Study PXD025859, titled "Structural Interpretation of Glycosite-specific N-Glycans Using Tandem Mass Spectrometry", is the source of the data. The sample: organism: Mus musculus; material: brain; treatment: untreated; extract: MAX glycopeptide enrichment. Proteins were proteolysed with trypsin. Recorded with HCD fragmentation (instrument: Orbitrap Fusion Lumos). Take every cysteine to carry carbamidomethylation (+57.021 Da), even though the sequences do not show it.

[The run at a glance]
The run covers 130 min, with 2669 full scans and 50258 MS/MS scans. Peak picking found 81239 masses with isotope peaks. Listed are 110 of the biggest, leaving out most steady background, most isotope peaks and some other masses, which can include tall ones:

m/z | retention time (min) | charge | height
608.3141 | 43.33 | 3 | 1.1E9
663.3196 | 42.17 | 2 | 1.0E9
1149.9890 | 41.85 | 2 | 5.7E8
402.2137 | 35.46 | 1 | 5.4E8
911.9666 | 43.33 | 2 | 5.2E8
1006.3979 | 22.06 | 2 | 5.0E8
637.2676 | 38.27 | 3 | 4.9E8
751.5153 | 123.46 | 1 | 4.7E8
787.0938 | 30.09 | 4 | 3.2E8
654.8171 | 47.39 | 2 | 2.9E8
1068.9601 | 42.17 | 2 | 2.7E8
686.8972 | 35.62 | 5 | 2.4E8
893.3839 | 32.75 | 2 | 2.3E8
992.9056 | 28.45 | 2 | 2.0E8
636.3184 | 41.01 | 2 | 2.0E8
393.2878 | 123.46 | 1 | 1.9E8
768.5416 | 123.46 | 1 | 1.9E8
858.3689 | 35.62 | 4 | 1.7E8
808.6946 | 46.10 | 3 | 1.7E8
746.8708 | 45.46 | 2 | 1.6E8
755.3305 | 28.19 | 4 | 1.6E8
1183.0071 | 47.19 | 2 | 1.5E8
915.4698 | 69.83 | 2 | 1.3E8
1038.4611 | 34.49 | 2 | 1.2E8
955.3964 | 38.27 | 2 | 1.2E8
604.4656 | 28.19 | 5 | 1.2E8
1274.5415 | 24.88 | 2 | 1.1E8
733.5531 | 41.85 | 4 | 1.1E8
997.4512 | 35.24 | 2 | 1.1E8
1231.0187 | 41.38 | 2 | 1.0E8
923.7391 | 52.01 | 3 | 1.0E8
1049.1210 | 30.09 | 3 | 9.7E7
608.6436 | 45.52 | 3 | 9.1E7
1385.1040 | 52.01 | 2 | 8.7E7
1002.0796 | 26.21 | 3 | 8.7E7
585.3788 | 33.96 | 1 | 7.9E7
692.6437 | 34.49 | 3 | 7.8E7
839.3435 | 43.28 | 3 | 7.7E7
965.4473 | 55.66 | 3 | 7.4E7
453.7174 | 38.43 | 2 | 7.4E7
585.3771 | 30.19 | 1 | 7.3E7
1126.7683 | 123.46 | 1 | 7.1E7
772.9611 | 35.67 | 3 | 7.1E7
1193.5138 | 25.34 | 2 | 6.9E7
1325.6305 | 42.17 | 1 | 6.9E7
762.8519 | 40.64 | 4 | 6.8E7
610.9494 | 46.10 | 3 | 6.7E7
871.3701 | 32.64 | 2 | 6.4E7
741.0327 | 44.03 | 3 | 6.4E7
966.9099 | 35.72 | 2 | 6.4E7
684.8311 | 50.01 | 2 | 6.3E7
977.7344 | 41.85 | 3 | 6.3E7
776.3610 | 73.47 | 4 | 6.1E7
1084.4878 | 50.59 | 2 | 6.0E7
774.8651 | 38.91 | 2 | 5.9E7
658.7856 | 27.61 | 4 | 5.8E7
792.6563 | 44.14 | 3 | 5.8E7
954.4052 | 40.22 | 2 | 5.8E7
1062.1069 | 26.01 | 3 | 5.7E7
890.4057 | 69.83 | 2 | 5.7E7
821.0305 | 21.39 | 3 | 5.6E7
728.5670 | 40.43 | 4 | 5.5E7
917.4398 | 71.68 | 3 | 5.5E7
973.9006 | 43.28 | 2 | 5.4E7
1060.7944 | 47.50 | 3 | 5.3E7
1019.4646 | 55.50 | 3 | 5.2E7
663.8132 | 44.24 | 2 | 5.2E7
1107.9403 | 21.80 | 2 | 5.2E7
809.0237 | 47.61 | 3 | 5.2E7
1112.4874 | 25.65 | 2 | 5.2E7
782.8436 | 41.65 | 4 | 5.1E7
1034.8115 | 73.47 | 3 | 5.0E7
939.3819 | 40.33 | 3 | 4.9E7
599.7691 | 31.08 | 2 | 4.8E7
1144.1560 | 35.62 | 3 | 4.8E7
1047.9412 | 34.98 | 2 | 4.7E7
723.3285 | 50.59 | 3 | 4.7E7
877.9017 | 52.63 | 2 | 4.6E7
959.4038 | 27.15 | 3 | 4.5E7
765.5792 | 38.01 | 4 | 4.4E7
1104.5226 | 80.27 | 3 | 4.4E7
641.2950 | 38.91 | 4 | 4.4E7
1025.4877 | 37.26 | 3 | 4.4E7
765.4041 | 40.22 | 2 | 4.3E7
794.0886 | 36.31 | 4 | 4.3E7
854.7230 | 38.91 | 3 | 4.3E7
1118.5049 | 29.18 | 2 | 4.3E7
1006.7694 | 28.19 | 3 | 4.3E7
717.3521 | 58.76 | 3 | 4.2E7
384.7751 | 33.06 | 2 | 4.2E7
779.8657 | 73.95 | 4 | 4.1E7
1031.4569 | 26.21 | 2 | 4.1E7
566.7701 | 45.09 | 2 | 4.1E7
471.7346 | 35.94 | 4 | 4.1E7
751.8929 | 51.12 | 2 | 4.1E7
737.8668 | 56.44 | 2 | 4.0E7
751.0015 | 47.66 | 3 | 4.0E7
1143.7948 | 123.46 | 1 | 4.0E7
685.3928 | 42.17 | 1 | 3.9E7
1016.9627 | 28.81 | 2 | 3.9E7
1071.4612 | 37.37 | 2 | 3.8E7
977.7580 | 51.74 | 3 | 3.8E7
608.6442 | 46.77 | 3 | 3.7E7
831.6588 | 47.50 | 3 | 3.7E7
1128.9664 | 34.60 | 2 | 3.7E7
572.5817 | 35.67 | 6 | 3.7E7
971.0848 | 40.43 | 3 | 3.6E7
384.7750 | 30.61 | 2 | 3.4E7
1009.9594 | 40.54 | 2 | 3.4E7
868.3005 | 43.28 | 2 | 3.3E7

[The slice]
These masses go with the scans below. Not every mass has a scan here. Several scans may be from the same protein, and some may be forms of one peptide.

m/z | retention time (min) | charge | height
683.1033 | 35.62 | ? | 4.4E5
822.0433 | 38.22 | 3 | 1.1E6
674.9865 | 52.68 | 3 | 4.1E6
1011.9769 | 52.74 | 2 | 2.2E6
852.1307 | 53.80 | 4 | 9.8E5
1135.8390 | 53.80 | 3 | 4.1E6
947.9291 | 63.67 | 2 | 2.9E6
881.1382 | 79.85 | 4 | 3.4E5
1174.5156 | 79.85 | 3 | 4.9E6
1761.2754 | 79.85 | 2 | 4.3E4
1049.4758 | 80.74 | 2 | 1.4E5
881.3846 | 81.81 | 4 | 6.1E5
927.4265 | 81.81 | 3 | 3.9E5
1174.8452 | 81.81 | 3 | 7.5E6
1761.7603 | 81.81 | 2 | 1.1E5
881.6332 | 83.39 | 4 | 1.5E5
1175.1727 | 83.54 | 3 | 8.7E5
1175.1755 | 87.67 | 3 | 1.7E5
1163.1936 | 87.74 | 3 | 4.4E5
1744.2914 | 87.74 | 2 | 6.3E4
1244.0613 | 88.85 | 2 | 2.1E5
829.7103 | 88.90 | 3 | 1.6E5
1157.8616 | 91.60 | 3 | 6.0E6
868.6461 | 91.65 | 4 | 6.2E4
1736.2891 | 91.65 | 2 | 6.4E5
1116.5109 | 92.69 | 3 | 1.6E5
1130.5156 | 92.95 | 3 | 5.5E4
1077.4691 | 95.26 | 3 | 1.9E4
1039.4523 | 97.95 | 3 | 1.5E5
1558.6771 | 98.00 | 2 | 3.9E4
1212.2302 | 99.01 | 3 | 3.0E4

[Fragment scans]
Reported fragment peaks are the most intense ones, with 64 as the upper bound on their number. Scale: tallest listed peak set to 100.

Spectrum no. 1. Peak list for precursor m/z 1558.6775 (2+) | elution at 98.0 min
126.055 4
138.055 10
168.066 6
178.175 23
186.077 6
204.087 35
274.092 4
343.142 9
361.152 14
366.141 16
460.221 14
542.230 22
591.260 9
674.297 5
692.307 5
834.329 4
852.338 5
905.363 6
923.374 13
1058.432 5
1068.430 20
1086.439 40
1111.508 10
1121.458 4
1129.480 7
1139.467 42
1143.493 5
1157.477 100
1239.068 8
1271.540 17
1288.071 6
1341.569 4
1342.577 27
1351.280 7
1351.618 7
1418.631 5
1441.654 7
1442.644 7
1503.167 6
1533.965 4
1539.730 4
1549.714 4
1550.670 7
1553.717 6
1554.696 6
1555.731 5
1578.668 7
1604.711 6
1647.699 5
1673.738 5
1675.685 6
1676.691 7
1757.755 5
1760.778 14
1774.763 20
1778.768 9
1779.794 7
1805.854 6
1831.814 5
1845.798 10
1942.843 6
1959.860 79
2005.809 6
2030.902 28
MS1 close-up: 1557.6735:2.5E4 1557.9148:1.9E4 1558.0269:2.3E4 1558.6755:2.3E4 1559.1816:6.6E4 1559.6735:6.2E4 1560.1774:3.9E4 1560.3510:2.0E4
What each peak is: y4 542.230, y10 1111.508, y11 +C 1271.540, y12 +A 1342.577, y13 +V 1441.654, y14 +Y 1604.711, y18 1959.860, y19 +A 2030.902, b3 +SSW 361.152, b4 +V 460.221, b5 +M 591.260, b6 +T 692.307, b7 +C 852.338, b8 +A 923.374, b9 +Y 1086.439, b10 +A 1157.477, b12 +PS 1341.569, b15 +GNY 1675.685, b16 +V 1774.763, b17 +A 1845.798, b18 +C 2005.809, y18-17 1942.843, b3-18 343.142, b6-18 674.297, b7-18 834.329, b8-18 905.363, b9-18 1068.430, b10-18 1139.467, a10 1129.480, a15 1647.699, b15 isotope 1676.691
Assignment: SSWVMTCAYAPSGNYVACGGLDNICSIY
Posterior probability: 0.99
Source protein: Guanine nucleotide-binding protein G(I)/G(S)/G(T) subunit beta-1 (Gnb1, P62874) (or a close relative)

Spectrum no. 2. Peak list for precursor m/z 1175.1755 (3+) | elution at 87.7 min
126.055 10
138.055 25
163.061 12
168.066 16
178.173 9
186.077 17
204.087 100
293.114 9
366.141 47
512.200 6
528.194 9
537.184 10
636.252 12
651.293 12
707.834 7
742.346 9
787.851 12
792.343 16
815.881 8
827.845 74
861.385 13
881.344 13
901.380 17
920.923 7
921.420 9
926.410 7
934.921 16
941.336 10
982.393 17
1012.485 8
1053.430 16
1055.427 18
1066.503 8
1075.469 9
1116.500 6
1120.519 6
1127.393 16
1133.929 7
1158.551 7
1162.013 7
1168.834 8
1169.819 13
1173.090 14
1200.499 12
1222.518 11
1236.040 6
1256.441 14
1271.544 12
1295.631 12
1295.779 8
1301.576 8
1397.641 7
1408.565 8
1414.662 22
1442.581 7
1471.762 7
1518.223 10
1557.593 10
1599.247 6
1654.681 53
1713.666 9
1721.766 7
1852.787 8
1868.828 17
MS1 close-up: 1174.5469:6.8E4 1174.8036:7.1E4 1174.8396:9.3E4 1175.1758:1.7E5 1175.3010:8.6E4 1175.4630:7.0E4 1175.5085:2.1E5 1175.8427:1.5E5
What each peak is: y8 881.344, y9 +T 982.393, y10 +A 1053.430, y11 +F 1200.499, y12 +A 1271.544, y16 1654.681, y16^2 827.845, y17^2 +F 901.380, b10 1116.500, b12 +NA 1301.576, b12^2 651.293, b13 +I 1414.662, b13^2 707.834, b14^2 +C 787.851, b15 +F 1721.766, b15^2 861.385, b16 +F 1868.828, b16^2 934.921, b21^2 1162.013, b13-17 1397.641, b16-17^2 926.410, prec-18^3 1168.834
Assignment: QTFTGHESDINAICFFPN[Deamidated]GNAFATGSDDATCR at M+1
Posterior probability: 0.85
Source protein: Guanine nucleotide-binding protein G(I)/G(S)/G(T) subunit beta-1 (Gnb1, P62874)

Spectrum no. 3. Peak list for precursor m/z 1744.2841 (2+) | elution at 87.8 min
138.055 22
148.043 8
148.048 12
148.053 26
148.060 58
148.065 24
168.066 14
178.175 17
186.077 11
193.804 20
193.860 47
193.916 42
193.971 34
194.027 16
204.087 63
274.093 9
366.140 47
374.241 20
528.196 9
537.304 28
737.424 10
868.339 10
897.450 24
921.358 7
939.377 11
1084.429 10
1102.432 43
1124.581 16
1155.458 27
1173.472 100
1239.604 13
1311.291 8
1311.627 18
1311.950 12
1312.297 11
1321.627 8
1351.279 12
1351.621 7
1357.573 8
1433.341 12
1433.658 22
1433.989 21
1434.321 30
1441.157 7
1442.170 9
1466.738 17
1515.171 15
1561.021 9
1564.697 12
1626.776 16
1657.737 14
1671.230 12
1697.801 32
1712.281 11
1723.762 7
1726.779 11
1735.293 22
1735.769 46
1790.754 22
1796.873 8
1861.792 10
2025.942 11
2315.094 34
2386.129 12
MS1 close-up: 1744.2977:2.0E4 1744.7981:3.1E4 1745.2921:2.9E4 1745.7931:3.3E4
What each peak is: y3 +NLK 374.241, y4 +Y 537.304, y6 +SI 737.424, y7 +C 897.450, y9 +NI 1124.581, y10 +D 1239.604, y13 +GGL 1466.738, y14 +C 1626.776, y15 +A 1697.801, y16 +V 1796.873, y21 2315.094, y22 +A 2386.129, y26^2 1441.157, b7 868.339, b8 +A 939.377, b9 +Y 1102.432, b10 +A 1173.472, b12 +PS 1357.573, b16 1790.754, b17 +A 1861.792, b8-18 921.358, b9-18 1084.429, b10-18 1155.458, prec-64^2 1712.281, prec-18^2 1735.293, prec-17^2 1735.769
Assignment: SSWVM[Oxidation]TCAYAPSGNYVACGGLDNICSIYNLK
Posterior probability: 0.99
Source protein: Guanine nucleotide-binding protein G(I)/G(S)/G(T) subunit beta-1 (Gnb1, P62874) (or a close relative)

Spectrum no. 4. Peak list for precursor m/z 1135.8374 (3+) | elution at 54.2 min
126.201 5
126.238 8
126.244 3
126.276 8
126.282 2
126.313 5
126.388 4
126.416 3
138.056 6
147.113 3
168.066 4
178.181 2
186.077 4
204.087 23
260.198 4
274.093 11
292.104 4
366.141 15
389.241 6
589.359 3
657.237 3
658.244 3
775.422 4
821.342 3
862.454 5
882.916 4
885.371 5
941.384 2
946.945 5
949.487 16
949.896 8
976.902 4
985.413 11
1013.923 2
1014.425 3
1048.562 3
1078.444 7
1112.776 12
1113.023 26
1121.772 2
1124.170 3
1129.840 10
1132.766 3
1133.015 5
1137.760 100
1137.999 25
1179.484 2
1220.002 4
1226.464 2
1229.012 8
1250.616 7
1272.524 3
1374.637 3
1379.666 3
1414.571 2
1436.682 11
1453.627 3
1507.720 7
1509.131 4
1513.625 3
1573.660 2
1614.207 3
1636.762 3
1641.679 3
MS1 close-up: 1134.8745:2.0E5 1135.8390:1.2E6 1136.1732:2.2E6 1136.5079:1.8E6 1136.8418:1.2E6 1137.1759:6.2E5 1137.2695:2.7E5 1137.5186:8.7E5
What each peak is: y1 +K 147.113, y2 +L 260.198, y3 +E 389.241, y5 +TV 589.359, y7 +GE 775.422, y8 +S 862.454, y9 +S 949.487, y10 +V 1048.562, y12 +DS 1250.616, y13 +E 1379.666, y14 +G 1436.682, y15 +A 1507.720, y16 +E 1636.762, y17^2 +Q 882.916, y18^2 +Q 946.945, y26^2 1374.637, b6 658.244, b11 1226.464, b14 +SSL 1513.625, b15 +Q 1641.679, b15^2 821.342, b16^2 +Q 885.371, b17^2 +E 949.896, b18^2 +A 985.413, b19^2 +G 1013.923, b20^2 +E 1078.444, b22^2 +DS 1179.484, b23^2 +V 1229.012, b24^2 +S 1272.524, b29^2 1509.131, b30^2 +E 1573.660, b17-17^2 941.384, b18-17^2 976.902, b23-18^2 1220.002, prec-18^3 1129.840, b19^2 isotope 1014.425
Assignment: GQDNQDSSHQESSLQQEAGEDSVSSGETVELK
Posterior probability: 0.99
Source protein: Oxidation resistance protein 1 (Oxr1, Q4KMM3)

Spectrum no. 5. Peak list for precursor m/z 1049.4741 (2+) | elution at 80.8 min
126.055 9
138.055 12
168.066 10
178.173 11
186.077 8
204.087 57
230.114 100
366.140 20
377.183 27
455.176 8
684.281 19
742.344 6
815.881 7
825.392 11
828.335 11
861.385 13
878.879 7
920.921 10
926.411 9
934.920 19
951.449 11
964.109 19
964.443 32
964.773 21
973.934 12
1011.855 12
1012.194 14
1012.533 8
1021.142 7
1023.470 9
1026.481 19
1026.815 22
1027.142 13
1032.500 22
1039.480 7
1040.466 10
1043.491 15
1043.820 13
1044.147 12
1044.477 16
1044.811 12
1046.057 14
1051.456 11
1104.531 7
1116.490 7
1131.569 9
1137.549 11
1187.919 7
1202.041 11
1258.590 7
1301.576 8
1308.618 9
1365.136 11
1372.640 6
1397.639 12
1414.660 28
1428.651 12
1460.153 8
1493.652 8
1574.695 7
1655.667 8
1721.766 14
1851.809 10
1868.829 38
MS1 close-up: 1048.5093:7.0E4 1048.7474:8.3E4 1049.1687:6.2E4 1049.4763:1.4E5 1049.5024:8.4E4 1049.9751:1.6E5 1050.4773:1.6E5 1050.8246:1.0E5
What each peak is: y5 684.281, b2 +QT 230.114, b3 +F 377.183, b10 1116.490, b12 +NA 1301.576, b13 +I 1414.660, b14 +C 1574.695, b15 +F 1721.766, b15^2 861.385, b16 +F 1868.829, b16^2 934.920, b13-17 1397.639, b16-17 1851.809, b16-17^2 926.411, prec-18^2 1040.466, internal-CFF 455.176
Assignment: QTFTGHESDINAICFFPN
Posterior probability: 0.80
Source protein: Guanine nucleotide-binding protein G(I)/G(S)/G(T) subunit beta-1 (Gnb1, P62874) (or a close relative), if the peptide is right

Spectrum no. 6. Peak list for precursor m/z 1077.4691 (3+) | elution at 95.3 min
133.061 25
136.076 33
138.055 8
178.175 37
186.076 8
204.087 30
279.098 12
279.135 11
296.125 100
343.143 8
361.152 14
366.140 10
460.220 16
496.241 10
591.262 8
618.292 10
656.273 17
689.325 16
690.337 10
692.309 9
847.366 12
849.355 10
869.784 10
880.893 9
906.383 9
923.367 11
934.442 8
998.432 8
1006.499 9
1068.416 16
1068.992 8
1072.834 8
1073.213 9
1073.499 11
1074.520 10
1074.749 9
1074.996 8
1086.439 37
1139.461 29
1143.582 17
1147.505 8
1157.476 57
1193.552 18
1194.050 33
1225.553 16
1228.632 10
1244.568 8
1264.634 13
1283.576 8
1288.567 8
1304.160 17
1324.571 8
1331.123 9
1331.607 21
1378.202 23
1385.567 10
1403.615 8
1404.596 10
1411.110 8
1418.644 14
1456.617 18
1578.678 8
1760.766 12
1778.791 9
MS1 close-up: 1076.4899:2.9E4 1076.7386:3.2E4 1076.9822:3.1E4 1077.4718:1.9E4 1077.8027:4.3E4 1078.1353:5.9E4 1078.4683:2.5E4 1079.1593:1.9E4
Compared with scan 1, the neutral mass is about 114.05 Da heavier. Recurring here: scan 1's b3, b4, b5, b6, b9 and b10. Shifted by that mass: that scan's y4 to 656.273 (y5 here), y10 to 1225.553 (y11 here), y12 to 1456.617 (y13 here).
What each peak is: y1 +N 133.061, y2 +Y 296.125, y4 +SI 496.241, y5 +C 656.273, y8 +DNI 998.432, y11 +GGL 1225.553, y13 +AC 1456.617, b3 +SSW 361.152, b4 +V 460.220, b5 +M 591.262, b6 +T 692.309, b9 +CAY 1086.439, b10 +A 1157.476, y2-17 279.098, b3-18 343.143, b10-18 1139.461, internal-PSGNYV 618.292, imm Y 136.076
Assignment: SSWVMTCAYAPSGNYVACGGLDNICSIYN
Posterior probability: 0.99
Source protein: Guanine nucleotide-binding protein G(I)/G(S)/G(T) subunit beta-1 (Gnb1, P62874) (or a close relative)

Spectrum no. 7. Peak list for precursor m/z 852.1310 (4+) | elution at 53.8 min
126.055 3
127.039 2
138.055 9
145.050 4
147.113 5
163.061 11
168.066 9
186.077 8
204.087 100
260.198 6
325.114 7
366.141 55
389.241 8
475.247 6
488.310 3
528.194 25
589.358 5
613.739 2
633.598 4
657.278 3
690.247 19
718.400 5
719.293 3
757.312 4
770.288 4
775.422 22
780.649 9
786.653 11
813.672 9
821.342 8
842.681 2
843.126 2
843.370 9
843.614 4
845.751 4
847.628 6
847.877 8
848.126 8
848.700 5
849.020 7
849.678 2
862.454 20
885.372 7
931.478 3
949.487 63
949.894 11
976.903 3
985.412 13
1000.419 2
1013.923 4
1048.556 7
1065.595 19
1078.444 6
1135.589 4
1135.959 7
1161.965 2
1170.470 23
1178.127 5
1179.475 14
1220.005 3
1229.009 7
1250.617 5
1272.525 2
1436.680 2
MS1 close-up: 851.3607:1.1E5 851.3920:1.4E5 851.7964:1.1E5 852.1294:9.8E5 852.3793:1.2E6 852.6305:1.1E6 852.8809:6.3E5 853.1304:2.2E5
The same neutral mass as scan 4, at another charge and at about the same time. The peaks in common include scan 4's y3, y5, y7, y8, y9, y10, y12 and y14.
What each peak is: y1 +K 147.113, y2 +L 260.198, y3 +E 389.241, y4 +V 488.310, y5 +T 589.358, y6 +E 718.400, y7 +G 775.422, y8 +S 862.454, y9 +S 949.487, y9^2 475.247, y10 +V 1048.556, y11 +S 1135.589, y12 +D 1250.617, y14 +GE 1436.680, b11^2 613.739, b14^2 +SSL 757.312, b15^2 +Q 821.342, b16^2 +Q 885.372, b17^2 +E 949.894, b18^2 +A 985.412, b19^2 +G 1013.923, b20^2 +E 1078.444, b21^2 +D 1135.959, b22^2 +S 1179.475, b23^2 +V 1229.009, b24^2 +S 1272.525, y9-18 931.478, b18-17^2 976.903, b22-18^2 1170.470, b23-18^2 1220.005, prec-18^4 847.628, prec-17^4 847.877, prec-17^4 isotope 848.126
Assignment: GQDNQDSSHQESSLQQEAGEDSVSSGETVELK
Posterior probability: 0.99
Source protein: Oxidation resistance protein 1 (Oxr1, Q4KMM3)

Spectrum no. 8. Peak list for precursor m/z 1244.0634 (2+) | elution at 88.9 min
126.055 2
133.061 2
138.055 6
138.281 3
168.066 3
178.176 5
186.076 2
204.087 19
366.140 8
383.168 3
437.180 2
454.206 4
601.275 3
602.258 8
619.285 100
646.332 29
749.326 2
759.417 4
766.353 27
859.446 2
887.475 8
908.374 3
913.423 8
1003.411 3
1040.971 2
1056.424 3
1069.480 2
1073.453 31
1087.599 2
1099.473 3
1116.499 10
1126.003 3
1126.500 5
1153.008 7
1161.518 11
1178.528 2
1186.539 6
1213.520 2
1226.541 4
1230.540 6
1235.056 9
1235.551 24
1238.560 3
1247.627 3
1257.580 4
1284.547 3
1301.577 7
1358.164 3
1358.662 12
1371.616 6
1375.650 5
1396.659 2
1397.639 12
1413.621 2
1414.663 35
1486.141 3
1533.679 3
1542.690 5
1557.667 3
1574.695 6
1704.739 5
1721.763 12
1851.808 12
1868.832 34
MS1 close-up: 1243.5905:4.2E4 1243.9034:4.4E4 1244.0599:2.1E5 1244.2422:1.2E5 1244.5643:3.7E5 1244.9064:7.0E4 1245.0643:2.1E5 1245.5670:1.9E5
What each peak is: y6 619.285, y7 +F 766.353, y8 +F 913.423, y9 +C 1073.453, y10 +I 1186.539, y11 +A 1257.580, y12 +N 1371.616, b9 1003.411, b10 +I 1116.499, b11 +N 1230.540, b12 +A 1301.577, b13 +I 1414.663, b14 +C 1574.695, b15 +F 1721.763, b16 +F 1868.832, b20^2 1126.003, b21^2 +A 1161.518, y6-17 602.258, y7-17 749.326, y9-17 1056.424, b10-17 1099.473, b11-17 1213.520, b12-17 1284.547, b13-18 1396.659, b13-17 1397.639, b14-17 1557.667, b15-17 1704.739, b16-17 1851.808, b21-17^2 1153.008, prec-18^2 1235.056, prec-17^2 1235.551, internal-PNGN 383.168, internal-PNGNA 454.206, b20^2 isotope 1126.500
Assignment: QTFTGHESDINAICFFPNGNAF
Posterior probability: 0.90
Source protein: Guanine nucleotide-binding protein G(I)/G(S)/G(T) subunit beta-1 (Gnb1, P62874)

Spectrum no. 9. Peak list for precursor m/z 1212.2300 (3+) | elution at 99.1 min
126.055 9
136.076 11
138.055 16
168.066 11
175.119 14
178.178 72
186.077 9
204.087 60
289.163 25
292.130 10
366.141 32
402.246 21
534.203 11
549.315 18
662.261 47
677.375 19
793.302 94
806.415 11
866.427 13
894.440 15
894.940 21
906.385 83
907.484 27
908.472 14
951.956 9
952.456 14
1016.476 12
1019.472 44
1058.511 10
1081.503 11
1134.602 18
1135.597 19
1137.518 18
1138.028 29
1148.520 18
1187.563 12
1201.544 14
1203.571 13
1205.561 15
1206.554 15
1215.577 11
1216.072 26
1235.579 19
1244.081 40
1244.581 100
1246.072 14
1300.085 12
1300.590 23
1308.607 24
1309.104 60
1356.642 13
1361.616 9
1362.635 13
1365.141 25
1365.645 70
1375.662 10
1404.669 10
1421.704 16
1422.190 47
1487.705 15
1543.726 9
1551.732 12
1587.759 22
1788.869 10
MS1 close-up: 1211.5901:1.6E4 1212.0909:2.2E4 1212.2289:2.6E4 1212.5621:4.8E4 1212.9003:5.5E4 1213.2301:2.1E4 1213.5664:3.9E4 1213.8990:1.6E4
What each peak is: y1 +R 175.119, y2 +N 289.163, y3 +L 402.246, y4 +F 549.315, y5 +Q 677.375, y6 +E 806.415, y9 +NLT 1134.602, y15^2 894.440, y16^2 +D 951.956, y17^2 +E 1016.476, y19^2 +NQ 1137.518, y21^2 +GV 1215.577, y22^2 +G 1244.081, y23^2 +E 1308.607, y24^2 +L 1365.141, b4 534.203, b5 +Q 662.261, b6 +M 793.302, b7 +L 906.385, b8 +L 1019.472, b9 +E 1148.520, b12 +GGV 1361.616, y22-17^2 1235.579, y23-17^2 1300.085, y24-17^2 1356.642, prec-17^3 1206.554, internal-YQ 292.130, imm Y 136.076, y15^2 isotope 894.940, y16^2 isotope 952.456, y9 isotope 1135.597, y19^2 isotope 1138.028, y21^2 isotope 1216.072, y22^2 isotope 1244.581, y23-17^2 isotope 1300.590, y23^2 isotope 1309.104, y24^2 isotope 1365.645
Assignment: [Gln->pyro-Glu]-QMYQQMLLEGGVNQEDGPDQQQNLTEQFLNR
Posterior probability: 0.99
Source protein: WD repeat-containing protein 47 (Wdr47, Q8CGF6)

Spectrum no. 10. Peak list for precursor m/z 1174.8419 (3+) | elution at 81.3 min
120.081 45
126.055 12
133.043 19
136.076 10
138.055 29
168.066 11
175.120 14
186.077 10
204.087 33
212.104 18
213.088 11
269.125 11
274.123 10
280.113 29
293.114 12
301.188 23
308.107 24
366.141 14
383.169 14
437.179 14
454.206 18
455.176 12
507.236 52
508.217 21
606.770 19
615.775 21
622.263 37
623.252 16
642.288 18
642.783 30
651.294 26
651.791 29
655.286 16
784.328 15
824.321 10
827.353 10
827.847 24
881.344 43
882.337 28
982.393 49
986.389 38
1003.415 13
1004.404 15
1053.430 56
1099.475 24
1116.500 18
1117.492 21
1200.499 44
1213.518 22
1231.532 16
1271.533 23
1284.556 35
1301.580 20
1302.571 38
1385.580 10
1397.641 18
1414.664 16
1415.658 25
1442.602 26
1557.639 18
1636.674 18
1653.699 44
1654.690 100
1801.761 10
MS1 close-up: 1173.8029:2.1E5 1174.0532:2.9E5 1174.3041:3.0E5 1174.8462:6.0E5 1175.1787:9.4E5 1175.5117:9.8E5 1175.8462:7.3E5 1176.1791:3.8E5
Against scan 8, this peptide measures about 1035.39 Da heavier. Shared peaks include scan 8's b9, b10, b12 and b13. Shifted by that mass: scan 8's y6 to 1654.690 (y16 here), y7 to 1801.761 (y17 here).
What each peak is: y1 +R 175.120, y4 +ATC 507.236, y5 +D 622.263, y7 +SD 824.321, y8 +G 881.344, y9 +T 982.393, y10 +A 1053.430, y11 +F 1200.499, y12 +A 1271.533, y13 +N 1385.580, y14 +G 1442.602, y15 +N[Deamidated] 1557.639, y16 +P 1654.690, y16^2 827.847, y17 +F 1801.761, b9 1003.415, b10 +I 1116.500, b11^2 +N 615.775, b12 +A 1301.580, b12^2 651.294, b13 +I 1414.664, y16-18 1636.674, b2-18 212.104, b2-17 213.088, b6-17 655.286, b7-17 784.328, b9-17 986.389, b10-17 1099.475, b11-17 1213.518, b11-18^2 606.770, b12-17 1284.556, b12-18^2 642.288, b12-17^2 642.783, b13-17 1397.641, b20-18^2 1117.492, internal-IC 274.123, internal-CF-28 280.113, internal-CF 308.107, internal-CFF 455.176, imm F 120.081, imm C(cam) 133.043, b12^2 isotope 651.791, b13 isotope 1415.658
Assignment: QTFTGHESDINAICFFPN[Deamidated]GNAFATGSDDATCR
Posterior probability: 0.95
Source protein: Guanine nucleotide-binding protein G(I)/G(S)/G(T) subunit beta-1 (Gnb1, P62874)

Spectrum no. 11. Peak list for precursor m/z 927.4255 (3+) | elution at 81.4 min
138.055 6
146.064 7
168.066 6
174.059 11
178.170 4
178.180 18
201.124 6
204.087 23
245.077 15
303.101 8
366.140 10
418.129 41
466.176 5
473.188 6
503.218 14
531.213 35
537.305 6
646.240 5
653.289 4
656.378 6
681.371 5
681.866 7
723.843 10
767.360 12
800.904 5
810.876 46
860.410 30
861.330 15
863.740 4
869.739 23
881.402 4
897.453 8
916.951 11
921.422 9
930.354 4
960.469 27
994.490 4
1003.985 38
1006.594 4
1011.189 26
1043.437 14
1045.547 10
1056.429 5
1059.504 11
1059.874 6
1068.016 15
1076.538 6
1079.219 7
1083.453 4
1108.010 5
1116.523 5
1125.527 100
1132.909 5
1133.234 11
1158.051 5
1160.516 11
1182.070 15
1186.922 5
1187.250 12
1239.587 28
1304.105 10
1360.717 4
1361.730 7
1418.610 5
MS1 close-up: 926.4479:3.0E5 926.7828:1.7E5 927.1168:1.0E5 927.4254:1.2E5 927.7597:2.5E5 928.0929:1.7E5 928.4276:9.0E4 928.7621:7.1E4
Against scan 3, the neutral mass is about 707.30 Da lighter. Recurring here: scan 3's y4, y7 and y10. Shifted by that mass: that scan's b10 to 466.176 (b4 here), b16 to 1083.453 (b10 here).
What each peak is: y4 537.305, y7 +CSI 897.453, y10 +DNI 1239.587, y21^2 1158.051, b4 466.176, b10 1083.453, prec-18^3 921.422
Assignment: CAYAPSGNYVACGGLDNICSIYNLK
Posterior probability: 0.50
Source protein: Guanine nucleotide-binding protein G(I)/G(S)/G(T) subunit beta-1 (Gnb1, P62874) (or a close relative), if the peptide is right

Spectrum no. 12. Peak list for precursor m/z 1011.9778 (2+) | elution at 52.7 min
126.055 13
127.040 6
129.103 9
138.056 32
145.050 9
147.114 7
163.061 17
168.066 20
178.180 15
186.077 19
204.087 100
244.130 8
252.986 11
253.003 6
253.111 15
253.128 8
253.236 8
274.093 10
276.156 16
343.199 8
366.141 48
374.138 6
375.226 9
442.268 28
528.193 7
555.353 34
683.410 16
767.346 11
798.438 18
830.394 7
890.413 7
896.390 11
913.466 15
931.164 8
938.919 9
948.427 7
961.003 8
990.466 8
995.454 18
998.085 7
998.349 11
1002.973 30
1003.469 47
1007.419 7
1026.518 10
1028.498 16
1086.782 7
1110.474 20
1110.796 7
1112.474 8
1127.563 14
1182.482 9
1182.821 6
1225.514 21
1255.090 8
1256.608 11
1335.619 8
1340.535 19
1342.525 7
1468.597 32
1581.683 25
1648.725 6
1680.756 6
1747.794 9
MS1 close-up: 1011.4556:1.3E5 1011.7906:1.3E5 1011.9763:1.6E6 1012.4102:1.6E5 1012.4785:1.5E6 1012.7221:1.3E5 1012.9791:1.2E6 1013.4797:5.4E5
What each peak is: y1 +K 147.114, y2 +E 276.156, y3 +V 375.226, y6 +CTM 767.346, y7 +E 896.390, y8 +V 995.454, y9 +D 1110.474, y10 +D 1225.514, y11 +D 1340.535, y12 +Q 1468.597, y13 +I 1581.683, y14 +V 1680.756, y15^2 +V 890.413, b2 +KD 244.130, b3 +V 343.199, b4 +V 442.268, b5 +I 555.353, b6 +Q 683.410, b7 +D 798.438, b8 +D 913.466, b9 +D 1028.498, b10 +V 1127.563, b11 +E 1256.608, b14 +CTM 1648.725, b15 +V 1747.794, b16^2 +E 938.919, y1-18 129.103, prec-18^2 1002.973, prec-17^2 1003.469
Assignment: KDVVIQDDDVECTMVEK
Posterior probability: 0.99
Source protein: Protein kinase C alpha type (Prkca, P20444) (or a close relative)

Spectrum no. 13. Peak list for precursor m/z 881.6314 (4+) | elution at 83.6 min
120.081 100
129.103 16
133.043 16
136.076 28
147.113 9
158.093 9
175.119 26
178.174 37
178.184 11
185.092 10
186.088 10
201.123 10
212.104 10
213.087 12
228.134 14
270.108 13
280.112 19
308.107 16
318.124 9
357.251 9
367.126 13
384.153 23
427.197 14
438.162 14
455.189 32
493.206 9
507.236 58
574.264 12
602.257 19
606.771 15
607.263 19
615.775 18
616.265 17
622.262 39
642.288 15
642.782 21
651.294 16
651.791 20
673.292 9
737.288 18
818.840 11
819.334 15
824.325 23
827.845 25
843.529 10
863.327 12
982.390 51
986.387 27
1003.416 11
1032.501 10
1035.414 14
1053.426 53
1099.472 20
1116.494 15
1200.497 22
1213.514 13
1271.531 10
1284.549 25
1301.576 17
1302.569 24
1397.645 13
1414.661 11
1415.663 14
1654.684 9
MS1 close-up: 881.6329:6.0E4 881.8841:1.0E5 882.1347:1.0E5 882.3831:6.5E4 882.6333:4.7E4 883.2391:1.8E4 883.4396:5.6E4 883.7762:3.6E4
What each peak is: y1 +R 175.119, y4 +ATC 507.236, y5 +D 622.262, y6 +D 737.288, y7 +S 824.325, y9 +TG 982.390, y10 +A 1053.426, y11 +F 1200.497, y12 +A 1271.531, y16 1654.684, y16^2 827.845, b9 1003.416, b10 +I 1116.494, b11^2 +N 615.775, b12 +A 1301.576, b12^2 651.294, b13 +I 1414.661, y1-17 158.093, y2-17 318.124, y8-18 863.327, y10-18 1035.414, y16-18^2 818.840, y16-17^2 819.334, b2-18 212.104, b2-17 213.087, b9-17 986.387, b9-18^2 493.206, b10-17 1099.472, b11-17 1213.514, b11-18^2 606.771, b11-17^2 607.263, b12-17 1284.549, b12-18^2 642.288, b12-17^2 642.782, b13-17 1397.645, internal-NA 186.088, internal-IN 228.134, internal-PN[Deamidated]G 270.108, internal-CF-28 280.112, internal-CF 308.107, internal-PN[Deamidated]GN 384.153, internal-PN[Deamidated]GNA 455.189, internal-PN[Deamidated]GNAF 602.257, imm F 120.081, imm C(cam) 133.043, b12^2 isotope 651.791, b12 isotope 1302.569, b13 isotope 1415.663
Assignment: QTFTGHESDINAICFFPN[Deamidated]GNAFATGSDDATCR at M+1
Posterior probability: 0.70
Source protein: Guanine nucleotide-binding protein G(I)/G(S)/G(T) subunit beta-1 (Gnb1, P62874), if the peptide is right

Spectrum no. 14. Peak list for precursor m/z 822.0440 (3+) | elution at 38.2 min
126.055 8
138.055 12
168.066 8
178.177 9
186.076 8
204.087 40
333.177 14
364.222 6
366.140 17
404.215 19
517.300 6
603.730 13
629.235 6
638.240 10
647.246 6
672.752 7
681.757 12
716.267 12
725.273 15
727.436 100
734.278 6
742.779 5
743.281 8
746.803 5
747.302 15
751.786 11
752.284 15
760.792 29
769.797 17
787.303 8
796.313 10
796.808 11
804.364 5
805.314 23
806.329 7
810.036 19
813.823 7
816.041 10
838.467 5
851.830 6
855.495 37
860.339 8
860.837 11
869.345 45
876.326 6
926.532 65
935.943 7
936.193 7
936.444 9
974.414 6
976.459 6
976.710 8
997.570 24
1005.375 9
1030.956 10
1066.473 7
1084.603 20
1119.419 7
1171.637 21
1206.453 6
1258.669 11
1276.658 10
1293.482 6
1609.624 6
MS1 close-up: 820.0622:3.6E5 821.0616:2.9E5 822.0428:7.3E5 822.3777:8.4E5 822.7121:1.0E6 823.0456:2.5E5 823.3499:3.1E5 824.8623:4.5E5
What each peak is: y3 +GEK 333.177, y4 +A 404.215, y5 +L 517.300, y7 +PL 727.436, y7^2 364.222, y8 +Q 855.495, y9 +A 926.532, y10 +A 997.570, y11 +S 1084.603, y12 +S 1171.637, y13 +S 1258.669, b9 876.326, b10 +E 1005.375, b11 +N 1119.419, b12 +S 1206.453, b12^2 603.730, b13 +S 1293.482, b13^2 647.246, b15^2 +SS 734.278, b16^2 +A 769.797, b17 +A 1609.624, b17^2 805.314, b18^2 +Q 869.345, b20^2 +PL 974.414, b21^2 +L 1030.956, b22^2 +A 1066.473, y8-17 838.467, b13-18^2 638.240, b14-18^2 681.757, b15-18^2 725.273, b16-18^2 760.792, b17-18^2 796.313, b17-17^2 796.808, b18-18^2 860.339, b18-17^2 860.837, prec-18^3 816.041
Assignment: SHSSSSSSEENSSSSAAQPLLAGEK
Posterior probability: 0.99
Source protein: Bridge-like lipid transfer protein family member 1 (Bltp1, A2AAE1)

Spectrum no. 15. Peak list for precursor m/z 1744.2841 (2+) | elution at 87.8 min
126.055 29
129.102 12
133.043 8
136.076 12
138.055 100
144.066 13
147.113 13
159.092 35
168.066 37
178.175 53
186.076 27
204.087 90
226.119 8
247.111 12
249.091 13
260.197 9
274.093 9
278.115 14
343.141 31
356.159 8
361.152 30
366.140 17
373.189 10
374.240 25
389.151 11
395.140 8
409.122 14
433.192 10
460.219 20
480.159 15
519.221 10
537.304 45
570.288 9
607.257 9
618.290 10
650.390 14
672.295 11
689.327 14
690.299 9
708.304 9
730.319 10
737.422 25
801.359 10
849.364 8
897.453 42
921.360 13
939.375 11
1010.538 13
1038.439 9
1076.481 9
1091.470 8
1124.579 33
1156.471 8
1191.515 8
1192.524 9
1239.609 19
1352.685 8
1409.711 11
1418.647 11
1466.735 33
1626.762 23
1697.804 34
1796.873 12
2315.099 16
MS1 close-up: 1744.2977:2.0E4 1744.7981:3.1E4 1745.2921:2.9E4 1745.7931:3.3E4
The same precursor as scan 3 and at about the same time. Shared peaks include that scan's y7, y9, y10, y13, y14, y15, y16 and y21.
What each peak is: y1 +K 147.113, y2 +L 260.197, y3 +N 374.240, y4 +Y 537.304, y5 +I 650.390, y6 +S 737.422, y7 +C 897.453, y8 +I 1010.538, y9 +N 1124.579, y10 +D 1239.609, y11 +L 1352.685, y12 +G 1409.711, y13 +G 1466.735, y14 +C 1626.762, y15 +A 1697.804, y16 +V 1796.873, y21 2315.099, b3 +SSW 361.152, b4 +V 460.219, b5 +M[Oxidation] 607.257, b6 +T 708.304, b8 +CA 939.375, y1-18 129.102, b3-18 343.141, b6-18 690.299, b8-18 921.360, b9-64 1038.439, internal-VM[Oxidation] 247.111, internal-M[Oxidation]T 249.091, internal-NY 278.115, internal-PSGN 356.159, internal-SWV 373.189, internal-CAY 395.140, internal-M[Oxidation]TC 409.122, internal-WVM[Oxidation] 433.192, internal-M[Oxidation]TCA 480.159, internal-PSGNY 519.221, internal-PSGNYV 618.290, imm C(cam) 133.043, imm Y 136.076, imm W 159.092
Assignment: SSWVM[Oxidation]TCAYAPSGNYVACGGLDNICSIYNLK
Posterior probability: 0.99
Source protein: Guanine nucleotide-binding protein G(I)/G(S)/G(T) subunit beta-1 (Gnb1, P62874) (or a close relative)

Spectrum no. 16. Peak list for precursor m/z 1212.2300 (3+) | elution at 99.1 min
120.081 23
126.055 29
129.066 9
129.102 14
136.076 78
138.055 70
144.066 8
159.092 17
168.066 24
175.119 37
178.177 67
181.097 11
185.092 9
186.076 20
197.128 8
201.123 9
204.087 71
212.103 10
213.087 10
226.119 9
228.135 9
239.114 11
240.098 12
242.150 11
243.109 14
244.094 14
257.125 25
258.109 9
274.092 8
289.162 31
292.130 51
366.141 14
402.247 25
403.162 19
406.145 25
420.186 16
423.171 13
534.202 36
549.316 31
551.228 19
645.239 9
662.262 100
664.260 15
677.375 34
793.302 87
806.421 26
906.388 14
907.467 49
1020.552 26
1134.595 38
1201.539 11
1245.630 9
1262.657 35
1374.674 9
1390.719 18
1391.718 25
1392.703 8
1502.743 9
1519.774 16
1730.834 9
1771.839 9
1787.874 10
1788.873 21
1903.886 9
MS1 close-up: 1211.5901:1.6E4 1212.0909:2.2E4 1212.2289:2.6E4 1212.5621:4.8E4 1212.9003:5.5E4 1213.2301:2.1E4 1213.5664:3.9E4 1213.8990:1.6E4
Same precursor as scan 9 and at about the same time. Recurring here: that scan's b7, y1, y2, y3, y4, y5, y6 and y9.
What each peak is: y1 +R 175.119, y2 +N 289.162, y3 +L 402.247, y4 +F 549.316, y5 +Q 677.375, y6 +E 806.421, y7 +T 907.467, y8 +L 1020.552, y9 +N 1134.595, y10 +Q 1262.657, y11 +Q 1390.719, y15 1787.874, b3 +[Gln->pyro-Glu]-QMY 406.145, b4 +Q 534.202, b5 +Q 662.262, b6 +M 793.302, b7 +L 906.388, y10-17 1245.630, b5-17 645.239, internal-PD-28 185.092, internal-PD 213.087, internal-NL 228.135, internal-QE-18 240.098, internal-NQ 243.109, internal-DQ 244.094, internal-QQ 257.125, internal-QE 258.109, internal-YQ 292.130, internal-YQQ 420.186, internal-MYQ 423.171, internal-MYQQ 551.228, imm F 120.081, imm Y 136.076, y11 isotope 1391.718
Assignment: [Gln->pyro-Glu]-QMYQQMLLEGGVNQEDGPDQQQNLTEQFLNR
Posterior probability: 0.99
Source protein: WD repeat-containing protein 47 (Wdr47, Q8CGF6)

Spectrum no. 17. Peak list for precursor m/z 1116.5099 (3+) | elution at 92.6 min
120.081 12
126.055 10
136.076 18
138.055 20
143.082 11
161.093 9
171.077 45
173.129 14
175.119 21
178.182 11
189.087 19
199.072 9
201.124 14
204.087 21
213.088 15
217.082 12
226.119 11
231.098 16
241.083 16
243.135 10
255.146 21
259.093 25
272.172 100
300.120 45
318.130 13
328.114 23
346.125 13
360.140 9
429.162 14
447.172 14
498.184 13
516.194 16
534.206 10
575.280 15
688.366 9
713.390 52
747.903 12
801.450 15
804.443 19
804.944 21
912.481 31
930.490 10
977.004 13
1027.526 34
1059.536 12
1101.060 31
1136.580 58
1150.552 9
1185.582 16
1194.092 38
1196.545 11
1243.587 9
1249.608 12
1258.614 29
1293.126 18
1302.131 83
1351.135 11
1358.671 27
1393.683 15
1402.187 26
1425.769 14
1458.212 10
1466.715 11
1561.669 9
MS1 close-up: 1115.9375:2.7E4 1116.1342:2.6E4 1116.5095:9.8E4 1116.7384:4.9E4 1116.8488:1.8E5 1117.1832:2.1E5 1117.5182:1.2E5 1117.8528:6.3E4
What each peak is: y1 +R 175.119, y2 +P 272.172, y5 +SSE 575.280, y6 +L 688.366, y7 +L 801.450, y8 +E 930.490, y9 +E 1059.536, y12 +PIR 1425.769, y12^2 713.390, y20^2 1185.582, y23^2 +SED 1351.135, b2 +ST 189.087, b3 +E 318.130, b4 +E 447.172, b5 +S 534.206, y2-17 255.146, y8-18 912.481, y13-98^2 747.903, y14-98^2 804.443, y17-98^2 977.004, y18-98^2 1027.526, y19-98^2 1101.060, y20-98^2 1136.580, y21-98^2 1194.092, y22-98^2 1258.614, y23-98^2 1302.131, y24-98^2 1358.671, y25-98^2 1402.187, y26-98^2 1466.715, b2-18 171.077, b3-18 300.120, b4-18 429.162, b5-18 516.194, a2 161.093, internal-SL-28 173.129, internal-ES-18 199.072, internal-SL 201.124, internal-TE-18 213.088, internal-ES 217.082, internal-TE 231.098, internal-EE-18 241.083, internal-EL 243.135, internal-EE 259.093, internal-EES-18 328.114, internal-EES 346.125, internal-TEE 360.140, imm F 120.081, y14-98^2 isotope 804.944
Assignment: STEESLSEDAFTESELS[Phospho]PIREELLSSEPR
Posterior probability: 0.99
Source protein: Oxidation resistance protein 1 (Oxr1, Q4KMM3)

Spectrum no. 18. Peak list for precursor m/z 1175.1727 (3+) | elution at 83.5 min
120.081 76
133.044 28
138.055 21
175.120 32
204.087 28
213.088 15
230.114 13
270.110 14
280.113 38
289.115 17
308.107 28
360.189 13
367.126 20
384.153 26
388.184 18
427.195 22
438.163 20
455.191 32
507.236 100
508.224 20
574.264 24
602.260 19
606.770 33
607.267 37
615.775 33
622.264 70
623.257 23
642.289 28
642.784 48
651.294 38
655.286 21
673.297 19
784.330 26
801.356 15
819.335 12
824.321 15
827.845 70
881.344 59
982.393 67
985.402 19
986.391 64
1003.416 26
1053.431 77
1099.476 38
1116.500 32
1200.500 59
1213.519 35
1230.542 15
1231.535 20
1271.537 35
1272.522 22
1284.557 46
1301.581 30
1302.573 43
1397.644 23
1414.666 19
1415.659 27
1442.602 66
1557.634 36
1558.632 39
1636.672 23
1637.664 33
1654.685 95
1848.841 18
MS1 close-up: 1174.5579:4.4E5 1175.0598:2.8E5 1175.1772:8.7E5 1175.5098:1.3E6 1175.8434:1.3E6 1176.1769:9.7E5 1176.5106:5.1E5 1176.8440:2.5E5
What each peak is: y1 +R 175.120, y4 +ATC 507.236, y5 +D 622.264, y7 +SD 824.321, y8 +G 881.344, y9 +T 982.393, y10 +A 1053.431, y11 +F 1200.500, y12 +A 1271.537, y14 +GN 1442.602, y15 +N[Deamidated] 1557.634, y16 +P 1654.685, y16^2 827.845, b2 +QT 230.114, b7 801.356, b9 +SD 1003.416, b10 +I 1116.500, b11 +N 1230.542, b11^2 615.775, b12 +A 1301.581, b12^2 651.294, b13 +I 1414.666, y16-18 1636.672, y16-17 1637.664, y16-17^2 819.335, b2-17 213.088, b6-17 655.286, b7-17 784.330, b9-18 985.402, b9-17 986.391, b10-17 1099.476, b11-17 1213.519, b11-18^2 606.770, b11-17^2 607.267, b12-17 1284.557, b12-18^2 642.289, b12-17^2 642.784, b13-17 1397.644, internal-PN[Deamidated]G 270.110, internal-CF-28 280.113, internal-CF 308.107, internal-PN[Deamidated]GN 384.153, internal-PN[Deamidated]GNA 455.191, internal-PN[Deamidated]GNAF 602.260, imm F 120.081, imm C(cam) 133.044, b12 isotope 1302.573, b13 isotope 1415.659, y15 isotope 1558.632
Assignment: QTFTGHESDINAICFFPN[Deamidated]GNAFATGSDDATCR at M+1
Posterior probability: 0.75
Source protein: Guanine nucleotide-binding protein G(I)/G(S)/G(T) subunit beta-1 (Gnb1, P62874), if the peptide is right

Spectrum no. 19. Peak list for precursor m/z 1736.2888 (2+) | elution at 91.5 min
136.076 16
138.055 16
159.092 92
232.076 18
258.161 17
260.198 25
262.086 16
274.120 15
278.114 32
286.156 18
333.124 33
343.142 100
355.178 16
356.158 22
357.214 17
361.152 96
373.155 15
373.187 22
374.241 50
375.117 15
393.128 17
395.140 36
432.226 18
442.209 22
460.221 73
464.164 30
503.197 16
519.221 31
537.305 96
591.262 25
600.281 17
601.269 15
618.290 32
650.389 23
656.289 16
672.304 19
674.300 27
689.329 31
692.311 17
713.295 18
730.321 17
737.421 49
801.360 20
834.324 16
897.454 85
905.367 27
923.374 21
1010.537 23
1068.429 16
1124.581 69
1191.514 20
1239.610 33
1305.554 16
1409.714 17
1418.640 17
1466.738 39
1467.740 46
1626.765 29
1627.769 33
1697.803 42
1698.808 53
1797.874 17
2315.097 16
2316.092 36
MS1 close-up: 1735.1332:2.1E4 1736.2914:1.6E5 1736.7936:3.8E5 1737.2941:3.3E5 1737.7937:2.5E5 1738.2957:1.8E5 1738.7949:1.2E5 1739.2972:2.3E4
Compared with scan 3, this peptide measures about 15.99 Da lighter. Shared peaks include scan 3's y6, y7, y9, y10, y13, y14, y15 and y21. Moved by the same mass: scan 3's b8 to 923.374.
What each peak is: y2 +LK 260.198, y3 +N 374.241, y4 +Y 537.305, y5 +I 650.389, y6 +S 737.421, y7 +C 897.454, y8 +I 1010.537, y9 +N 1124.581, y10 +D 1239.610, y12 +GL 1409.714, y13 +G 1466.738, y14 +C 1626.765, y15 +A 1697.803, y21 2315.097, b3 +SSW 361.152, b4 +V 460.221, b5 +M 591.262, b6 +T 692.311, b8 +CA 923.374, y3-17 357.214, b3-18 343.142, b4-18 442.209, b6-18 674.300, b7-18 834.324, b8-18 905.367, b9-18 1068.429, a4 432.226, internal-CA 232.076, internal-WV-28 258.161, internal-TC 262.086, internal-SW 274.120, internal-NY 278.114, internal-WV 286.156, internal-TCA 333.124, internal-SWV-18 355.178, internal-PSGN 356.158, internal-SWV 373.187, internal-MTC-18 375.117, internal-MTC 393.128, internal-CAY 395.140, internal-MTCA 464.164, internal-DNIC 503.197, internal-PSGNY 519.221, internal-PSGNYV 618.290, imm Y 136.076, imm W 159.092, y13 isotope 1467.740, y14 isotope 1627.769, y15 isotope 1698.808, y21 isotope 2316.092
Assignment: SSWVMTCAYAPSGNYVACGGLDNICSIYNLK
Posterior probability: 0.99
Source protein: Guanine nucleotide-binding protein G(I)/G(S)/G(T) subunit beta-1 (Gnb1, P62874) (or a close relative)

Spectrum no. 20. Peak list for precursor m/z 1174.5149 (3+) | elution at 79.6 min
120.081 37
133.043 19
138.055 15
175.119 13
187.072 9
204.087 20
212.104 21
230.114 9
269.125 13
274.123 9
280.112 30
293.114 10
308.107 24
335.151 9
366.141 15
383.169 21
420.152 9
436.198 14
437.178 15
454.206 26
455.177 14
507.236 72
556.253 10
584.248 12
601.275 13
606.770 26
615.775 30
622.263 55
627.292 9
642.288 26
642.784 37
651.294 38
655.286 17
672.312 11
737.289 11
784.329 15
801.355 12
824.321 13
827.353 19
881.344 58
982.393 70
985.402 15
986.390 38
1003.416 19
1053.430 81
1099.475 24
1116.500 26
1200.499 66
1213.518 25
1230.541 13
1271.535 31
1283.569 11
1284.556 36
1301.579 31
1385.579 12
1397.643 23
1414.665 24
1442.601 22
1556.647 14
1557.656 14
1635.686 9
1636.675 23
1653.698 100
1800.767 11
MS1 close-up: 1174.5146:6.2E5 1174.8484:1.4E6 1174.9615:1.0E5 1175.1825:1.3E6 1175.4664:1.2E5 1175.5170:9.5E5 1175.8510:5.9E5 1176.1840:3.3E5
Compared with scan 10, the neutral mass is about 0.98 Da lighter. Recurring here: that scan's y7, y8, y9, y10, y11, y12, y13 and y14. Shifted by that mass, divided by the ion's charge: scan 10's y15 to 1556.647, y16 to 1653.698, y16^2 to 827.353, y17 to 1800.767.
What each peak is: y1 +R 175.119, y2 +C 335.151, y3 +T 436.198, y4 +A 507.236, y5 +D 622.263, y6 +D 737.289, y7 +S 824.321, y8 +G 881.344, y9 +T 982.393, y10 +A 1053.430, y11 +F 1200.499, y12 +A 1271.535, y13 +N 1385.579, y14 +G 1442.601, y15 +N 1556.647, y16 +P 1653.698, y16^2 827.353, y17 +F 1800.767, b2 +QT 230.114, b6 672.312, b7 +E 801.355, b9 +SD 1003.416, b10 +I 1116.500, b11 +N 1230.541, b11^2 615.775, b12 +A 1301.579, b12^2 651.294, b13 +I 1414.665, y16-18 1635.686, y16-17 1636.675, b2-18 212.104, b6-17 655.286, b7-17 784.329, b9-18 985.402, b9-17 986.390, b10-17 1099.475, b11-17 1213.518, b11-18^2 606.770, b12-18 1283.569, b12-17 1284.556, b12-18^2 642.288, b12-17^2 642.784, b13-17 1397.643, b14-17 1557.656, internal-DA 187.072, internal-PNG 269.125, internal-IC 274.123, internal-CF-28 280.112, internal-CF 308.107, internal-PNGN 383.169, internal-PNGNA 454.206, internal-CFF 455.177, internal-PNGNAF 601.275, imm F 120.081, imm C(cam) 133.043
Assignment: QTFTGHESDINAICFFPNGNAFATGSDDATCR
Posterior probability: 0.99
Source protein: Guanine nucleotide-binding protein G(I)/G(S)/G(T) subunit beta-1 (Gnb1, P62874)

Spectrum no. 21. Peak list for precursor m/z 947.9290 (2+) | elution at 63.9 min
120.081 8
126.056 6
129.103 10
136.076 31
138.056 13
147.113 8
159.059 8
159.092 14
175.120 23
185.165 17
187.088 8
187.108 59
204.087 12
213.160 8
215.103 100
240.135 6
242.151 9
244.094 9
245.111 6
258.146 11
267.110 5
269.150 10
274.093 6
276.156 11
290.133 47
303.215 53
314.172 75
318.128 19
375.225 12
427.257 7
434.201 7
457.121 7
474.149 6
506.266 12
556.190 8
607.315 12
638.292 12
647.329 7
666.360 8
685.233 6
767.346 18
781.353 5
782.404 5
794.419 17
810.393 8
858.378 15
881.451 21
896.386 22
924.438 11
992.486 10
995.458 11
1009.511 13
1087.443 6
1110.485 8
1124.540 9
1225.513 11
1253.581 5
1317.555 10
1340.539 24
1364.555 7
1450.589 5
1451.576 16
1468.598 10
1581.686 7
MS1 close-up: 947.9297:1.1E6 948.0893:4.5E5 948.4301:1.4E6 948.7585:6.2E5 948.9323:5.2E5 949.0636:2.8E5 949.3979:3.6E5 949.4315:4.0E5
Against scan 12, this peptide measures about 128.10 Da lighter. Shared peaks include scan 12's y6, y7, y8, y9, y10, y11, y12 and y13. Moved by the same mass: scan 12's b3 to 215.103 (b2 here), b4 to 314.172 (b3 here), b5 to 427.257 (b4 here).
What each peak is: y1 +K 147.113, y2 +E 276.156, y3 +V 375.225, y4 +M 506.266, y5 +T 607.315, y6 +C 767.346, y7 +E 896.386, y8 +V 995.458, y9 +D 1110.485, y10 +D 1225.513, y11 +D 1340.539, y12 +Q 1468.598, y13 +I 1581.686, b2 +DV 215.103, b3 +V 314.172, b4 +I 427.257, y1-18 129.103, y2-18 258.146, y12-18 1450.589, y12-17 1451.576, a2 187.108, internal-VI-28 185.165, internal-VI 213.160, internal-IQ 242.151, internal-QD 244.094, internal-QDDD 474.149
Assignment: DVVIQDDDVECTMVEK
Posterior probability: 0.99
Source protein: Protein kinase C alpha type (Prkca, P20444) (or a close relative)

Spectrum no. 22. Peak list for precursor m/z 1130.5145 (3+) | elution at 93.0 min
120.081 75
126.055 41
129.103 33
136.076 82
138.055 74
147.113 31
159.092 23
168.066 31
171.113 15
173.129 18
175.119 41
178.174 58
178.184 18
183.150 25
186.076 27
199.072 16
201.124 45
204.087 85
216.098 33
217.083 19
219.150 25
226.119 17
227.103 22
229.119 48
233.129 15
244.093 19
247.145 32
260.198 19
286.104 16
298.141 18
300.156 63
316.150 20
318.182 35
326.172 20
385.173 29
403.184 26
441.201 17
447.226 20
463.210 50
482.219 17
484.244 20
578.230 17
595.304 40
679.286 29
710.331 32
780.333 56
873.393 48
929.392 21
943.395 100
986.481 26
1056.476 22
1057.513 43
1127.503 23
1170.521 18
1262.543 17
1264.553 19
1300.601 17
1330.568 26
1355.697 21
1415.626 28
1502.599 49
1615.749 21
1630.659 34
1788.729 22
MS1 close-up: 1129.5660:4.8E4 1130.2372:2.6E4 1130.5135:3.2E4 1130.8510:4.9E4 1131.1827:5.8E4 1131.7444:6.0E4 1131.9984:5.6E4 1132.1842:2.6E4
What each peak is: y1 +R 175.119, y3 +CQ 463.210, y4 +D 578.230, y5 +T 679.286, y6 +T 780.333, y7 +Y 943.395, y8 +I 1056.476, y9 +N 1170.521, y10 +C 1330.568, y12 +GD 1502.599, y14 +GA 1630.659, y16 +SA 1788.729, b2 +DL 229.119, b3 +A 300.156, b4 +F 447.226, b13 1262.543, a2 201.124, internal-SAG 216.098, internal-AGD 244.093, imm F 120.081, imm Y 136.076
Assignment: DLAFMEGPESGGAILISAGAGDCNIYTTDCQR
Posterior probability: 0.99
Source protein: WD repeat-containing protein 47 (Wdr47, Q8CGF6)

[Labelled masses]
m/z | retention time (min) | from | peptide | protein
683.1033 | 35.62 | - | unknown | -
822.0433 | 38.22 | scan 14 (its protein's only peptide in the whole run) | SHSSSSSSEENSSSSAAQPLLAGEK | Bltp1 (rests on one peptide)
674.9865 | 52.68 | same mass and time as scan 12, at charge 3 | KDVVIQDDDVECTMVEK | Prkca (or a close relative)
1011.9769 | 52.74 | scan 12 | KDVVIQDDDVECTMVEK | Prkca (or a close relative)
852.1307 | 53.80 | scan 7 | GQDNQDSSHQESSLQQEAGEDSVSSGETVELK | Oxr1
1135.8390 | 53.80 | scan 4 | GQDNQDSSHQESSLQQEAGEDSVSSGETVELK | Oxr1
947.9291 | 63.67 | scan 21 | DVVIQDDDVECTMVEK | Prkca (or a close relative)
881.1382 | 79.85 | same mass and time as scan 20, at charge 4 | QTFTGHESDINAICFFPNGNAFATGSDDATCR | Gnb1
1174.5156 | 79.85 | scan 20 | QTFTGHESDINAICFFPNGNAFATGSDDATCR | Gnb1
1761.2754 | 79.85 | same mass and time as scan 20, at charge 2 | QTFTGHESDINAICFFPNGNAFATGSDDATCR | Gnb1
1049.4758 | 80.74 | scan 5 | QTFTGHESDINAICFFPN (uncertain) | Gnb1 (or a close relative), if the peptide is right
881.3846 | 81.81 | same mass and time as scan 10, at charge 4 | QTFTGHESDINAICFFPN[Deamidated]GNAFATGSDDATCR | Gnb1
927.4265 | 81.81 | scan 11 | CAYAPSGNYVACGGLDNICSIYNLK (uncertain) | Gnb1 (or a close relative), if the peptide is right
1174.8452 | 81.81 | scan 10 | QTFTGHESDINAICFFPN[Deamidated]GNAFATGSDDATCR | Gnb1
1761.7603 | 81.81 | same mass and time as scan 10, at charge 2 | QTFTGHESDINAICFFPN[Deamidated]GNAFATGSDDATCR | Gnb1
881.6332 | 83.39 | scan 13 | QTFTGHESDINAICFFPN[Deamidated]GNAFATGSDDATCR at M+1 (uncertain) | Gnb1, if the peptide is right
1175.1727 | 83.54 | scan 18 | QTFTGHESDINAICFFPN[Deamidated]GNAFATGSDDATCR at M+1 (uncertain) | Gnb1, if the peptide is right
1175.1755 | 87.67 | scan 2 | QTFTGHESDINAICFFPN[Deamidated]GNAFATGSDDATCR at M+1 | Gnb1
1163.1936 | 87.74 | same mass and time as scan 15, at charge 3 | SSWVM[Oxidation]TCAYAPSGNYVACGGLDNICSIYNLK | Gnb1 (or a close relative)
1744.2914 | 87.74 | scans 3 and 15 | SSWVM[Oxidation]TCAYAPSGNYVACGGLDNICSIYNLK | Gnb1 (or a close relative)
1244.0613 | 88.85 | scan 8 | QTFTGHESDINAICFFPNGNAF | Gnb1
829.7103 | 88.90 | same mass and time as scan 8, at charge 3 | QTFTGHESDINAICFFPNGNAF | Gnb1
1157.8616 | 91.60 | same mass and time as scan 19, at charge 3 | SSWVMTCAYAPSGNYVACGGLDNICSIYNLK | Gnb1 (or a close relative)
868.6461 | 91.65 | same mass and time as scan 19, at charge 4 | SSWVMTCAYAPSGNYVACGGLDNICSIYNLK | Gnb1 (or a close relative)
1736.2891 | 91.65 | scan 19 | SSWVMTCAYAPSGNYVACGGLDNICSIYNLK | Gnb1 (or a close relative)
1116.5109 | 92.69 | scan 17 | STEESLSEDAFTESELS[Phospho]PIREELLSSEPR | Oxr1
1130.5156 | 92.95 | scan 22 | DLAFMEGPESGGAILISAGAGDCNIYTTDCQR | Wdr47
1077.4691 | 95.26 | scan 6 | SSWVMTCAYAPSGNYVACGGLDNICSIYN | Gnb1 (or a close relative)
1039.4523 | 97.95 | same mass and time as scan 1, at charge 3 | SSWVMTCAYAPSGNYVACGGLDNICSIY | Gnb1 (or a close relative)
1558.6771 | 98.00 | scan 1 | SSWVMTCAYAPSGNYVACGGLDNICSIY | Gnb1 (or a close relative)
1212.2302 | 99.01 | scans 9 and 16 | [Gln->pyro-Glu]-QMYQQMLLEGGVNQEDGPDQQQNLTEQFLNR | Wdr47

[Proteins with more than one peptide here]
- Scans 1, 2, 3, 6, 8, 10, 15, 19 and 20: 5 peptides of Guanine nucleotide-binding protein G(I)/G(S)/G(T) subunit beta-1 (Gnb1, P62874). These scans cover residues 97-127 and 220-251 of its 340 residues. 3 of the peptides could also come from a close relative. Scans 5, 11, 13 and 18 may belong here too.
- Scans 4, 7 and 17: 2 peptides of Oxidation resistance protein 1 (Oxr1, Q4KMM3). These scans cover residues 330-358 and 439-470 of its 866 residues.
- Scans 9, 16 and 22: 2 peptides of WD repeat-containing protein 47 (Wdr47, Q8CGF6). These scans cover residues 449-479 and 714-745 of its 920 residues.
- Scans 12 and 21: 2 peptides of Protein kinase C alpha type (Prkca, P20444). These scans cover residues 372-388 of its 672 residues. Each could also come from a close relative.